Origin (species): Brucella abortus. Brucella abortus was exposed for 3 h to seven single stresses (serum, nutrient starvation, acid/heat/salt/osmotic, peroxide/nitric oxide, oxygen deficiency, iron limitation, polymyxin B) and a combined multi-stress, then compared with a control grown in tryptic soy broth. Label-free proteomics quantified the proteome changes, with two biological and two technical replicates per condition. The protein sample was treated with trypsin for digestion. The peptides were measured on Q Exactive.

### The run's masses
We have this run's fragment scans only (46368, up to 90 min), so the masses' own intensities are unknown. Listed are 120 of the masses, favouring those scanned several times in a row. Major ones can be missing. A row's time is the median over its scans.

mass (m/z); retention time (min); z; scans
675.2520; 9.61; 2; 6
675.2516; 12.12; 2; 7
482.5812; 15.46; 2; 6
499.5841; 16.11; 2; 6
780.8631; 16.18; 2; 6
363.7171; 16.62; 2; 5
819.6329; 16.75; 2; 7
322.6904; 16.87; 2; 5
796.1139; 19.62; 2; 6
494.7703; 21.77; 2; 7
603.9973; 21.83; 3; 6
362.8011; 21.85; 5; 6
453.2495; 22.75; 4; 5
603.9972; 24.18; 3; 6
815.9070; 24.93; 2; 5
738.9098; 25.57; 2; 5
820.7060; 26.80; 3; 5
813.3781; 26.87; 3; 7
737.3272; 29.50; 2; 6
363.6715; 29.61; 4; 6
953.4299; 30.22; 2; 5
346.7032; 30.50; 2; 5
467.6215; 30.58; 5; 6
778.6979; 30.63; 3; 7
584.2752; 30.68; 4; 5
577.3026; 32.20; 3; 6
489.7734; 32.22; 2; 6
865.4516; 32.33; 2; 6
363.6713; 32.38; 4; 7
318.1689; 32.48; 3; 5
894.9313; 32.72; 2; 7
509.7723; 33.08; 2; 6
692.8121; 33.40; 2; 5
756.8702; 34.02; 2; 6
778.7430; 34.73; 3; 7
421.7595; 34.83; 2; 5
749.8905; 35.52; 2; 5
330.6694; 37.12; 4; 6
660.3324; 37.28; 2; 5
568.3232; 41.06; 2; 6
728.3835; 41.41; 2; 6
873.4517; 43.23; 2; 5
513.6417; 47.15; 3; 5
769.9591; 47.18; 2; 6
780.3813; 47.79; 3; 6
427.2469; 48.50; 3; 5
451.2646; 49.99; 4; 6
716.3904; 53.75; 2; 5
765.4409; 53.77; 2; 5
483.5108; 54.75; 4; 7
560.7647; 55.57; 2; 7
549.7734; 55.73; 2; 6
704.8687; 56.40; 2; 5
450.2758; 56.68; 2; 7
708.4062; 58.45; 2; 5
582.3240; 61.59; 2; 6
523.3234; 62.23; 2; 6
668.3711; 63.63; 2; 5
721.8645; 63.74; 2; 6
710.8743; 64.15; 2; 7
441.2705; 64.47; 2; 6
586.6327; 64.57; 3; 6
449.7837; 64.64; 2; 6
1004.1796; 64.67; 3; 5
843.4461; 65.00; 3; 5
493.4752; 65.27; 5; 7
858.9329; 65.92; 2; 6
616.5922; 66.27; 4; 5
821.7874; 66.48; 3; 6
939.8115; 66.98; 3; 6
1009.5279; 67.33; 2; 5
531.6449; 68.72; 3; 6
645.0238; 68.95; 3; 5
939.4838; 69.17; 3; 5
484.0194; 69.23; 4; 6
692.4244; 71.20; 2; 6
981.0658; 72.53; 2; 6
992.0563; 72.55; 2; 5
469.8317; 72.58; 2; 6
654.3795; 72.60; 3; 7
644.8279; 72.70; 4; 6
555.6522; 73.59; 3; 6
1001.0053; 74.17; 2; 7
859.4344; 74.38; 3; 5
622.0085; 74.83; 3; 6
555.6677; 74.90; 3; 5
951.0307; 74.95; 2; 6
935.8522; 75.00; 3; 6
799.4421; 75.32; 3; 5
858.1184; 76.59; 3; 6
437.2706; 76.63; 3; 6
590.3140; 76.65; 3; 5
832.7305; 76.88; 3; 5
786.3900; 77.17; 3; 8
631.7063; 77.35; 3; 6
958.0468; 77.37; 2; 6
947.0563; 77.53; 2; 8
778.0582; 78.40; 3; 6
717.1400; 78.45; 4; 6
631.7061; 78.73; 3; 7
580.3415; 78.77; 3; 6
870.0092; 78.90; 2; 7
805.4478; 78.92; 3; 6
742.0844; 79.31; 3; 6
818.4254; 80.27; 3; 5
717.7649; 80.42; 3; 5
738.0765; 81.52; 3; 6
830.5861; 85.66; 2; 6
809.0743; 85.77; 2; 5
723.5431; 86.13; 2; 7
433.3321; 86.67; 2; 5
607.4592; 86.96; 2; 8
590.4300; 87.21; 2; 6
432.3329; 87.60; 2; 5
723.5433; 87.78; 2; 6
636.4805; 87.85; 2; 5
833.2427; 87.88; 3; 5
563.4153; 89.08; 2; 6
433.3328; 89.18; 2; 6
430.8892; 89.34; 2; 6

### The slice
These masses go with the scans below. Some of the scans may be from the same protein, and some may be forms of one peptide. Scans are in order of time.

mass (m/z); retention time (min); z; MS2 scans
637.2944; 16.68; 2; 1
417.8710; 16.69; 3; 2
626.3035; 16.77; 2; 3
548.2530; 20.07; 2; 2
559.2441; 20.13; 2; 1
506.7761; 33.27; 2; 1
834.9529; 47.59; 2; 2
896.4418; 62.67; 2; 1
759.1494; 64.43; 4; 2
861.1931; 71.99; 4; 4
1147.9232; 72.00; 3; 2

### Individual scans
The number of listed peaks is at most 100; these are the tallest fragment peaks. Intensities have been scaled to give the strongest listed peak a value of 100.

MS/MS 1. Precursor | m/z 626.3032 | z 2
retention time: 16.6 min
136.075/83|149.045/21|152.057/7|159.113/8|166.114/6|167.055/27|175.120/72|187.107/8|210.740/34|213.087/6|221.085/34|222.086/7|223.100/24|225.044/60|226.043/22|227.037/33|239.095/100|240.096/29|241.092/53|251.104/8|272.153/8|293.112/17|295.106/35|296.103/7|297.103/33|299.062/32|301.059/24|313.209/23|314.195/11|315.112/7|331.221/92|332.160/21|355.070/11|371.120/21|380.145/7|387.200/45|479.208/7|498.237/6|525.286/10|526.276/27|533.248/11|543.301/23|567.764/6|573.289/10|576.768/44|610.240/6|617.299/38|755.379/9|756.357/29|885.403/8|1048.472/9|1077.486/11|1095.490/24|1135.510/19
Best match: VSYETEPDRR [firm]
Peak assignments:
y(1) 175.120
y(2) 331.221
y(4) 543.301
y(6)++ 387.200
y(8)++ 533.248
y(9)++ 576.768
b(2) 187.107
b(4) 479.208
b(9) 1077.486
y(2)-H2O 313.209
y(2)-NH3 314.195
y(4)-H2O 525.286
y(4)-NH3 526.276
y(6)-H2O 755.379
y(6)-NH3 756.357
y(7)-NH3 885.403
y(8)-NH3 1048.472
y(9)-NH3 1135.510
y(9)-H2O++ 567.764
b(3)-H2O 332.160
a(2) 159.113
prec-H2O++ 617.299
internal PD 213.087
internal SY 251.104
internal YE 293.112
internal SYE 380.145
Imm-Y 136.075

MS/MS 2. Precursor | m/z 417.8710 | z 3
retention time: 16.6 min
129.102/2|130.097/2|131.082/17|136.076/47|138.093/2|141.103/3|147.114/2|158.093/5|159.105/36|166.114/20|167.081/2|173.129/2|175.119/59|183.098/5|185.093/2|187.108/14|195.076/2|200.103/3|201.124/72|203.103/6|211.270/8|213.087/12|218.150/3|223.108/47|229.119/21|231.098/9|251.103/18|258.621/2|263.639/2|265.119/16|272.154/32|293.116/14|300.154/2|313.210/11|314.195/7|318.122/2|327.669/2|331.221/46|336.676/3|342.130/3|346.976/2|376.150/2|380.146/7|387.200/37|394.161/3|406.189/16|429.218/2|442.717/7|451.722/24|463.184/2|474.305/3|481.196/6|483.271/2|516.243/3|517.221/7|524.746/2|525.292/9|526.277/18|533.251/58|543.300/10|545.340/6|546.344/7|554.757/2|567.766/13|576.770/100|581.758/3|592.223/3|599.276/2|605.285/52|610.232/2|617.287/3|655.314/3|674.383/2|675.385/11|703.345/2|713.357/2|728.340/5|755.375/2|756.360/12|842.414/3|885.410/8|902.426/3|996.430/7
The same neutral mass as scan 1, in a different charge state and at about the same time. The peaks in common include that scan's b(2), y(1), y(2), y(4), y(6)++, y(8)++ and y(9)++.
Best match: VSYETEPDRR [firm]
Peak assignments:
y(1) 175.119
y(2) 331.221
y(2)++ 166.114
y(4) 543.300
y(4)++ 272.154
y(5)++ 336.676
y(6)++ 387.200
y(7)++ 451.722
y(8)++ 533.251
y(9)++ 576.770
b(2) 187.108
y(1)-NH3 158.093
y(2)-H2O 313.210
y(2)-NH3 314.195
y(3)-NH3 429.218
y(4)-H2O 525.292
y(4)-NH3 526.277
y(4)-NH3++ 263.639
y(5)-NH3 655.314
y(5)-H2O++ 327.669
y(6)-H2O 755.375
y(6)-NH3 756.360
y(7)-NH3 885.410
y(7)-H2O++ 442.717
y(8)-NH3++ 524.746
y(9)-H2O++ 567.766
internal PD-CO 185.093
internal ET-CO 203.103
internal PD 213.087
internal SY-CO 223.108
internal ET 231.098
internal SY 251.103
internal YE-CO 265.119
internal YE 293.116
internal EPD 342.130
internal YET-H2O 376.150
internal SYE 380.146
internal YET 394.161
internal SYET 481.196
Imm-Y 136.076

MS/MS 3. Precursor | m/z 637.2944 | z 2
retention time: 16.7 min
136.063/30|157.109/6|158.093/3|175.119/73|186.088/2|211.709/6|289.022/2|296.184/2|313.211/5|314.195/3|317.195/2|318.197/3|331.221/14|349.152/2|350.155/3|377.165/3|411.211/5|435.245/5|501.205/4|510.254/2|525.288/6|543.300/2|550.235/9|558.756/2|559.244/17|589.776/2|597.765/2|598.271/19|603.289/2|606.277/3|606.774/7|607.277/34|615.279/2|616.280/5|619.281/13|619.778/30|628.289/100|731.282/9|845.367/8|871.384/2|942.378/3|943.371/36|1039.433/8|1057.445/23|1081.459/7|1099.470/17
Best match: unidentified

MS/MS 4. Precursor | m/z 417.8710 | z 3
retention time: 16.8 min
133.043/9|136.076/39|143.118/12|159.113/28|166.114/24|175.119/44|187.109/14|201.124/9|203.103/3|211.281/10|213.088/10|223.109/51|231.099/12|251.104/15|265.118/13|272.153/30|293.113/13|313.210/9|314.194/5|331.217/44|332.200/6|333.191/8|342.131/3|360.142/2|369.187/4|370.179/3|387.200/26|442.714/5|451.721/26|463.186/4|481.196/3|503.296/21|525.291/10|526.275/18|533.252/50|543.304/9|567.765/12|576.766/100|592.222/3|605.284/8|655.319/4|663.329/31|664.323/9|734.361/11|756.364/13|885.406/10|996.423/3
Same precursor as scan 2 and at about the same time. Recurring here: that scan's y(2), y(2)++, y(4), y(4)++, y(6)++, y(7)++, y(8)++ and y(9)++.
Best match: VSYETEPDRR [firm]
Peak assignments:
y(1) 175.119
y(2) 331.217
y(2)++ 166.114
y(4) 543.304
y(4)++ 272.153
y(6)++ 387.200
y(7)++ 451.721
y(8)++ 533.252
y(9)++ 576.766
b(2) 187.109
y(2)-H2O 313.210
y(2)-NH3 314.194
y(4)-H2O 525.291
y(4)-NH3 526.275
y(5)-NH3 655.319
y(6)-NH3 756.364
y(7)-NH3 885.406
y(7)-H2O++ 442.714
y(9)-H2O++ 567.765
a(2) 159.113
internal ET-CO 203.103
internal PD 213.088
internal SY-CO 223.109
internal ET 231.099
internal SY 251.104
internal YE-CO 265.118
internal YE 293.113
internal EPD 342.131
internal ETE 360.142
internal PDR 369.187
internal SYET 481.196
Imm-Y 136.076

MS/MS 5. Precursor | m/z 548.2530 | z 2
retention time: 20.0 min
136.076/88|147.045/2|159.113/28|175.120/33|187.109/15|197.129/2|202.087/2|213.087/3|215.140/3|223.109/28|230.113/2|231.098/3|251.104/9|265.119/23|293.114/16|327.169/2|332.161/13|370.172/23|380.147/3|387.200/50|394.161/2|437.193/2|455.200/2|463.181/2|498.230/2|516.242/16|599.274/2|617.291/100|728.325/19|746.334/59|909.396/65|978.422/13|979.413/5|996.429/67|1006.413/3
Compared with scan 2, the neutral mass is about 156.10 Da lighter. Recurring here: that scan's b(2) and y(1). Moved by the same mass, divided by the ion's charge: scan 2's y(4) to 387.200 (y(3) here), y(8)++ to 455.200 (y(7)++ here).
Best match: VSYETEPDR [firm]
Peak assignments:
y(1) 175.120
y(3) 387.200
y(4) 516.242
y(5) 617.291
y(6) 746.334
y(7) 909.396
y(7)++ 455.200
y(8) 996.429
b(2) 187.109
y(3)-NH3 370.172
y(4)-H2O 498.230
y(5)-H2O 599.274
y(6)-H2O 728.325
y(8)-H2O 978.422
b(3)-H2O 332.161
a(2) 159.113
internal PD 213.087
internal SY-CO 223.109
internal ET 231.098
internal SY 251.104
internal YE-CO 265.119
internal YE 293.114
internal SYE 380.147
internal YET 394.161
Imm-Y 136.076

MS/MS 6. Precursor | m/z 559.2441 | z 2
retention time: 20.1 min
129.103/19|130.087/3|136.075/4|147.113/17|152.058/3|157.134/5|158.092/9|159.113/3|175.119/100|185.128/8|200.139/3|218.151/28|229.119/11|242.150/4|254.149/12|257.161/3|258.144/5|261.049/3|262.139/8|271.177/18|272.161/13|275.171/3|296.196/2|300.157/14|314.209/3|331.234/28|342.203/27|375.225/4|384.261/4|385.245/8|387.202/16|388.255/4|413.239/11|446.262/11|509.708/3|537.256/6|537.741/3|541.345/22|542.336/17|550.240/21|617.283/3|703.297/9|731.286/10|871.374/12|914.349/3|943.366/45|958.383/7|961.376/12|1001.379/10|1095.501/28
Against scan 5, this peptide measures about 21.98 Da heavier. Recurring here: scan 5's y(1), y(3) and y(5).
Best match: VSYETEPDR + a sodium ion in place of a proton (+21.982 Da) (site open) [good]
Peak assignments:
y(1) 175.119
y(3) 387.202
y(5) 617.283
y(8)++ 509.708
b(6) 731.286
b(8) 943.366
y(1)-NH3 158.092
y(7)-NH3 914.349
y(8)-NH3 1001.379
a(2) 159.113
prec-H2O++ 550.240
Imm-Y 136.075

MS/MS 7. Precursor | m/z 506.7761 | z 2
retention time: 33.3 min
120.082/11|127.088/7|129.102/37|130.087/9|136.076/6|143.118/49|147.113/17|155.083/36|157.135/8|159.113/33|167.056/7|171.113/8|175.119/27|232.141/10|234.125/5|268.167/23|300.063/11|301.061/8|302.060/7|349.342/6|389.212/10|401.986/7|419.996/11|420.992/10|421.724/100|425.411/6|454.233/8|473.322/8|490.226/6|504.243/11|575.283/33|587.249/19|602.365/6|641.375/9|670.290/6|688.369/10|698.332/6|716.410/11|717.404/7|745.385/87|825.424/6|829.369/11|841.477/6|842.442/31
Best match: GLPGLADNQK [firm]
Peak assignments:
y(1) 147.113
y(3) 389.212
y(4) 504.243
y(5) 575.283
y(6) 688.369
y(7) 745.385
y(8) 842.442
y(8)++ 421.724
b(2) 171.113
b(3) 268.167
y(1)-H2O 129.102
y(1)-NH3 130.087
y(8)-NH3 825.424
a(2) 143.118
internal PG-CO 127.088
internal PG 155.083
internal PGLAD 454.233

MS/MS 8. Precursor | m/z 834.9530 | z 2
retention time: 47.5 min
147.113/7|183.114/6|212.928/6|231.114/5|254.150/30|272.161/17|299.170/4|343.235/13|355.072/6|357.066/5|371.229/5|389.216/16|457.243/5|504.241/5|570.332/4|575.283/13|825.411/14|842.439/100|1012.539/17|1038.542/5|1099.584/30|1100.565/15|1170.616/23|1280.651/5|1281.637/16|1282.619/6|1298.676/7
Against scan 7, this peptide measures about 656.35 Da heavier. Shared peaks include scan 7's y(1), y(3), y(4), y(5) and y(8).
Best match: ISAVQASGLPGLADNQK [firm]
Peak assignments:
y(1) 147.113
y(3) 389.216
y(4) 504.241
y(5) 575.283
y(8) 842.439
y(10) 1012.539
y(11) 1099.584
y(12) 1170.616
y(13) 1298.676
b(3) 272.161
b(4) 371.229
b(6) 570.332
y(8)-NH3 825.411
y(13)-H2O 1280.651
y(13)-NH3 1281.637
b(2)-H2O 183.114
b(3)-H2O 254.150
a(4) 343.235
internal AVQ 299.170

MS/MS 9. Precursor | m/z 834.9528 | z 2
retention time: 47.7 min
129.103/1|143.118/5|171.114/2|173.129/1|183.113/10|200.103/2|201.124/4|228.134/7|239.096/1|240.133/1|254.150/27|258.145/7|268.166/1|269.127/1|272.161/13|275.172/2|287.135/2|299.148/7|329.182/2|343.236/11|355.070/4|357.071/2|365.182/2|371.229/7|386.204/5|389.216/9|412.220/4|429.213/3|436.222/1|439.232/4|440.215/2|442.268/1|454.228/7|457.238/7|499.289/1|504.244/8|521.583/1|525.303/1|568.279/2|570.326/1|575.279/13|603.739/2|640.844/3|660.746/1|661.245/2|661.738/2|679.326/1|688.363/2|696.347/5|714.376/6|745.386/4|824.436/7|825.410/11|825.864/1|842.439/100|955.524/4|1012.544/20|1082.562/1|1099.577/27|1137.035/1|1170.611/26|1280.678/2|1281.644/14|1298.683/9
The same precursor as scan 8 and at about the same time. Shared peaks include that scan's y(3), y(4), y(5), y(8), y(10), y(11), y(12) and y(13).
Best match: ISAVQASGLPGLADNQK [firm]
Peak assignments:
y(2) 275.172
y(3) 389.216
y(4) 504.244
y(5) 575.279
y(6) 688.363
y(7) 745.386
y(8) 842.439
y(9) 955.524
y(10) 1012.544
y(11) 1099.577
y(12) 1170.611
y(13) 1298.683
b(2) 201.124
b(3) 272.161
b(4) 371.229
b(5) 499.289
b(6) 570.326
b(8) 714.376
b(14) 1280.678
y(1)-H2O 129.103
y(2)-NH3 258.145
y(8)-NH3 825.410
y(13)-NH3 1281.644
b(2)-H2O 183.113
b(3)-H2O 254.150
a(2) 173.129
a(4) 343.236
internal AV-CO 143.118
internal AV 171.114
internal QA 200.103
internal VQ 228.134
internal GLP 268.166
internal QAS-H2O 269.127
internal QAS 287.135
internal ASGL 329.182
internal SAVQ 386.204
internal PGLAD 454.228

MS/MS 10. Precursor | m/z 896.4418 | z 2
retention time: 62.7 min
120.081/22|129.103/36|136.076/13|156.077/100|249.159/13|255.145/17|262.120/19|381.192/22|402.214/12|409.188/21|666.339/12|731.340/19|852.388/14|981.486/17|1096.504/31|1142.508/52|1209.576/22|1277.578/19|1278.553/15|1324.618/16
Best match: GFGFIKPDDGGADIFVH [good]
Peak assignments:
y(1) 156.077
y(2) 255.145
y(3) 402.214
y(11) 1142.508
b(3) 262.120
b(4) 409.188
b(13) 1277.578
a(4) 381.192
Imm-F 120.081

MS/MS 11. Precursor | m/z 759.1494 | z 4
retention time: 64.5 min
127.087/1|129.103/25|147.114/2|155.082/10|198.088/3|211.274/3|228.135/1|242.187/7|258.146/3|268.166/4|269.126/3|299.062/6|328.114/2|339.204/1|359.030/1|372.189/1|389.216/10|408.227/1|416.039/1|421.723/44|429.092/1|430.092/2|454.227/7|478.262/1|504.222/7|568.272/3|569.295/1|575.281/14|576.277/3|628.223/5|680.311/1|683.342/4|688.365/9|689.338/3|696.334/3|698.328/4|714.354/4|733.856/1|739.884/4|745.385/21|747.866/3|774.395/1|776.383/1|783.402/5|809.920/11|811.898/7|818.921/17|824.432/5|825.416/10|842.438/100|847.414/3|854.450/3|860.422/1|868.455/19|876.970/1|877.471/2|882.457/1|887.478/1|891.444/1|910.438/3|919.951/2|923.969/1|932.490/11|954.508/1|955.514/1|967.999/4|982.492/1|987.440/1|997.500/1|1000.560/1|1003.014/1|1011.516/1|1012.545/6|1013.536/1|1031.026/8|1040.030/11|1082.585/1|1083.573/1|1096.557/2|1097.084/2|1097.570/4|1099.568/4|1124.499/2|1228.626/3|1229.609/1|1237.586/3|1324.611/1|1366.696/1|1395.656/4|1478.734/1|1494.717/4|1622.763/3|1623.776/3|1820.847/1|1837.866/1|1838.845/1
Against scan 8, this peptide measures about 1364.68 Da heavier. The peaks in common include that scan's y(1), y(3), y(5), y(8), y(10) and y(11).
Best match: IKPDDGGADIFVHISAVQASGLPGLADNQK [firm]
Peak assignments:
y(1) 147.114
y(3) 389.216
y(5) 575.281
y(6) 688.365
y(7) 745.385
y(8) 842.438
y(8)++ 421.723
y(9) 955.514
y(9)++ 478.262
y(10) 1012.545
y(11) 1099.568
b(2) 242.187
b(5) 569.295
b(7) 683.342
b(10) 982.492
b(12) 1228.626
b(14)++ 739.884
b(15)++ 783.402
b(16)++ 818.921
b(17)++ 868.455
b(18)++ 932.490
b(19)++ 967.999
b(20)++ 1011.516
b(21)++ 1040.030
b(27)+++ 882.457
y(1)-H2O 129.103
y(2)-NH3 258.146
y(3)-NH3 372.189
y(8)-H2O 824.432
y(8)-NH3 825.416
b(15)-H2O++ 774.395
b(16)-H2O++ 809.920
b(18)-NH3++ 923.969
b(20)-NH3++ 1003.014
b(21)-H2O++ 1031.026
internal PG-CO 127.087
internal PG 155.082
internal VQ 228.135
internal GLP 268.166
internal PDD 328.114
internal PGLA 339.204
internal PGLAD 454.227
internal PGLADN 568.272

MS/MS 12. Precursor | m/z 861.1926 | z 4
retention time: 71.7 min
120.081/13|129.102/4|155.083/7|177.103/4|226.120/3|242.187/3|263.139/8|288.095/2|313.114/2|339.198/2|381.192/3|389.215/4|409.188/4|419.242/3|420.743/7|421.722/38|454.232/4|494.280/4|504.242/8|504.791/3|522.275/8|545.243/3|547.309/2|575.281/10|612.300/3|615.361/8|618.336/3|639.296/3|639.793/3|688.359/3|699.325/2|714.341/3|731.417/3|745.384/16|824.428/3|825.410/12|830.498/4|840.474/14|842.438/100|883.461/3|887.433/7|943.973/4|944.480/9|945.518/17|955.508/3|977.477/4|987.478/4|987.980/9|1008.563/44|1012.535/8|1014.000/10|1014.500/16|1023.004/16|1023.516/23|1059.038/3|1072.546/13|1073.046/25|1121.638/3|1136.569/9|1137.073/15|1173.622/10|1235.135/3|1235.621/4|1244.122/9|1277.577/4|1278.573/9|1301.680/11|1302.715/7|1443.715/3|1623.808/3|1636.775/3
Compared with scan 11, the neutral mass is about 408.17 Da heavier. Recurring here: scan 11's y(3), y(5), y(6), y(7), y(8), y(8)++, y(9) and y(10). Moved by the same mass, divided by the ion's charge: that scan's b(5) to 977.477 (b(9) here), b(12) to 1636.775 (b(16) here), b(14)++ to 943.973 (b(18)++ here), b(15)++ to 987.478 (b(19)++ here), b(16)++ to 1023.004 (b(20)++ here).
Best match: GFGFIKPDDGGADIFVHISAVQASGLPGLADNQK [firm]
Peak assignments:
y(3) 389.215
y(4) 504.242
y(5) 575.281
y(6) 688.359
y(7) 745.384
y(8) 842.438
y(8)++ 421.722
y(9) 955.508
y(10) 1012.535
b(4) 409.188
b(5) 522.275
b(9) 977.477
b(13) 1277.577
b(13)++ 639.296
b(16) 1636.775
b(17)++ 887.433
b(18)++ 943.973
b(19)++ 987.478
b(20)++ 1023.004
b(21)++ 1072.546
b(22)++ 1136.569
b(25)++ 1244.122
y(1)-H2O 129.102
y(8)-H2O 824.428
y(8)-NH3 825.410
b(20)-H2O++ 1014.000
b(20)-NH3++ 1014.500
b(25)-H2O++ 1235.135
b(25)-NH3++ 1235.621
a(2) 177.103
a(4) 381.192
a(5) 494.280
internal PG 155.083
internal IK 242.187
internal PGLAD 454.232
Imm-F 120.081
b(13)++ M+1 639.793
b(18)++ M+1 944.480
b(21)++ M+1 1073.046
b(22)++ M+1 1137.073

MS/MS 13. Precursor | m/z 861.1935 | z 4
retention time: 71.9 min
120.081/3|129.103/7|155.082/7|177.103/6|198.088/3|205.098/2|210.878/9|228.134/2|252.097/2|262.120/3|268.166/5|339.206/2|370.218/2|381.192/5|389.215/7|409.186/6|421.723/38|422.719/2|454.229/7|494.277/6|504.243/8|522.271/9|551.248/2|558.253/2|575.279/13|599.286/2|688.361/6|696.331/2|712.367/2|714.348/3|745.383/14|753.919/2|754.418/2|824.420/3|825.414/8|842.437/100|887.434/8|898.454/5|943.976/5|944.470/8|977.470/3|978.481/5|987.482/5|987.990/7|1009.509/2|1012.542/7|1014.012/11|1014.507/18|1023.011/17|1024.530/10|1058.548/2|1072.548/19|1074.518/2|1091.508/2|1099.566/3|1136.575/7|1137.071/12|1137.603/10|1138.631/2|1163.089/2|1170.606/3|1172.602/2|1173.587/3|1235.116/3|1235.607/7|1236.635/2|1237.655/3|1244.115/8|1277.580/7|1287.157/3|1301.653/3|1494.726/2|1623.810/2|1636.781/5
Same precursor as scan 12 and at about the same time. Shared peaks include scan 12's y(3), y(4), y(5), y(6), y(7), y(8), y(8)++ and y(10).
Best match: GFGFIKPDDGGADIFVHISAVQASGLPGLADNQK [firm]
Peak assignments:
y(3) 389.215
y(4) 504.243
y(5) 575.279
y(6) 688.361
y(7) 745.383
y(8) 842.437
y(8)++ 421.723
y(10) 1012.542
y(11) 1099.566
y(12) 1170.606
b(2) 205.098
b(3) 262.120
b(4) 409.186
b(5) 522.271
b(9) 977.470
b(11) 1091.508
b(13) 1277.580
b(16) 1636.781
b(17)++ 887.434
b(18)++ 943.976
b(19)++ 987.482
b(20)++ 1023.011
b(21)++ 1072.548
b(22)++ 1136.575
b(25)++ 1244.115
y(1)-H2O 129.103
y(5)-NH3 558.253
y(8)-H2O 824.420
y(8)-NH3 825.414
b(8)-H2O++ 422.719
b(19)-H2O++ 978.481
b(20)-H2O++ 1014.012
b(20)-NH3++ 1014.507
b(23)-H2O++ 1163.089
b(25)-H2O++ 1235.116
b(25)-NH3++ 1235.607
a(2) 177.103
a(4) 381.192
a(5) 494.277
internal PG 155.082
internal VQ 228.134
internal GLP 268.166
internal PGLA 339.206
internal PGLAD 454.229
Imm-F 120.081
b(18)++ M+1 944.470
b(19)++ M+1 987.990
b(22)++ M+1 1137.071

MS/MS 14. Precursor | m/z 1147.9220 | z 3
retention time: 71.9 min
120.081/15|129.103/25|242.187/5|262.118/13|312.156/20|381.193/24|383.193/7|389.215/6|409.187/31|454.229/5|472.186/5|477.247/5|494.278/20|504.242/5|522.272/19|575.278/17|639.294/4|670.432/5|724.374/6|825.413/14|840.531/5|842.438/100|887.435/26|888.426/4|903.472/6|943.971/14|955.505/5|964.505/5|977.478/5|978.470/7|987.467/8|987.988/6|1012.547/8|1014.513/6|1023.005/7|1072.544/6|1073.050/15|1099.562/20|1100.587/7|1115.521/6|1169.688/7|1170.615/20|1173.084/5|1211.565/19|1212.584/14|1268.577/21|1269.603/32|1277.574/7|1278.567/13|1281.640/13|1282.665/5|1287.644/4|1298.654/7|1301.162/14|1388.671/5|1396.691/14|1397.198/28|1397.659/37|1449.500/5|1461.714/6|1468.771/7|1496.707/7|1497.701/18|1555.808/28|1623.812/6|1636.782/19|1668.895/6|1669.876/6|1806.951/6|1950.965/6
Same neutral mass as scan 13, in a different charge state and at about the same time. The peaks in common include scan 13's b(21)++, y(3), y(4), y(5), y(8), y(10), y(11) and y(12).
Best match: GFGFIKPDDGGADIFVHISAVQASGLPGLADNQK [firm]
Peak assignments:
y(3) 389.215
y(4) 504.242
y(5) 575.278
y(8) 842.438
y(9) 955.505
y(10) 1012.547
y(11) 1099.562
y(12) 1170.615
y(13) 1298.654
y(15) 1468.771
y(16) 1555.808
y(17) 1668.895
y(18)++ 903.472
y(28)++ 1396.691
b(3) 262.118
b(4) 409.187
b(5) 522.272
b(9) 977.478
b(13) 1277.574
b(13)++ 639.294
b(16) 1636.782
b(17)++ 887.435
b(18)++ 943.971
b(20)++ 1023.005
b(21)++ 1072.544
y(1)-H2O 129.103
y(8)-NH3 825.413
y(13)-NH3 1281.640
b(19)-H2O++ 978.470
b(20)-NH3++ 1014.513
a(4) 381.193
a(5) 494.278
internal IK 242.187
internal PGLAD 454.229
Imm-F 120.081
b(21)++ M+1 1073.050
y(28)++ M+1 1397.198

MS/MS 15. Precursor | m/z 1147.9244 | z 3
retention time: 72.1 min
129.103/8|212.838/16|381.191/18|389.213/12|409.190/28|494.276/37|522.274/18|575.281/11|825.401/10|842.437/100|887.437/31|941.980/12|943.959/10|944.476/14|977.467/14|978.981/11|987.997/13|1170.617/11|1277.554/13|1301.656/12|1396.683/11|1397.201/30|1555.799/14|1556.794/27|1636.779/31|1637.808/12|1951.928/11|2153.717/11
Same neutral mass as scan 13, at another charge and at about the same time. Recurring here: that scan's b(13), b(16), b(17)++, b(18)++, y(3), y(5), y(8) and y(12).
Best match: GFGFIKPDDGGADIFVHISAVQASGLPGLADNQK [good]
Peak assignments:
y(3) 389.213
y(5) 575.281
y(8) 842.437
y(12) 1170.617
y(16) 1555.799
y(28)++ 1396.683
b(4) 409.190
b(5) 522.274
b(9) 977.467
b(13) 1277.554
b(16) 1636.779
b(17)++ 887.437
b(18)++ 943.959
y(1)-H2O 129.103
y(8)-NH3 825.401
b(19)-NH3++ 978.981
a(4) 381.191
a(5) 494.276

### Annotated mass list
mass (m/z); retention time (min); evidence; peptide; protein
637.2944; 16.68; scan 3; unlabelled; -
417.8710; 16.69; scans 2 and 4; VSYETEPDRR; Cold-shock family protein (Q57C00)
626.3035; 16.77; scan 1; VSYETEPDRR; Cold-shock family protein (Q57C00)
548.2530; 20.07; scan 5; VSYETEPDR; Cold-shock family protein (Q57C00)
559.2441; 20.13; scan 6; VSYETEPDR plus a sodium ion in place of a proton (+21.982 Da), site not determined; Cold-shock family protein (Q57C00)
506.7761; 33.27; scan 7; GLPGLADNQK; Cold-shock family protein (Q57C00)
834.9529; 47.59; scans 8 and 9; ISAVQASGLPGLADNQK; Cold-shock family protein (Q57C00)
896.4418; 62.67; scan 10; GFGFIKPDDGGADIFVH; Cold-shock family protein (Q57C00)
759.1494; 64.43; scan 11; IKPDDGGADIFVHISAVQASGLPGLADNQK; Cold-shock family protein (Q57C00)
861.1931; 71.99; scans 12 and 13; GFGFIKPDDGGADIFVHISAVQASGLPGLADNQK; Cold-shock family protein (Q57C00)
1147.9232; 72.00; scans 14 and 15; GFGFIKPDDGGADIFVHISAVQASGLPGLADNQK; Cold-shock family protein (Q57C00)

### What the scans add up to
- Scans 1, 2, 4, 5, 6, 7, 8, 9, 10, 11, 12, 13, 14 and 15: 7 peptides of Cold-shock family protein (BruAb1_1506, Q57C00). These scans cover residues 15-58 of its 71 residues.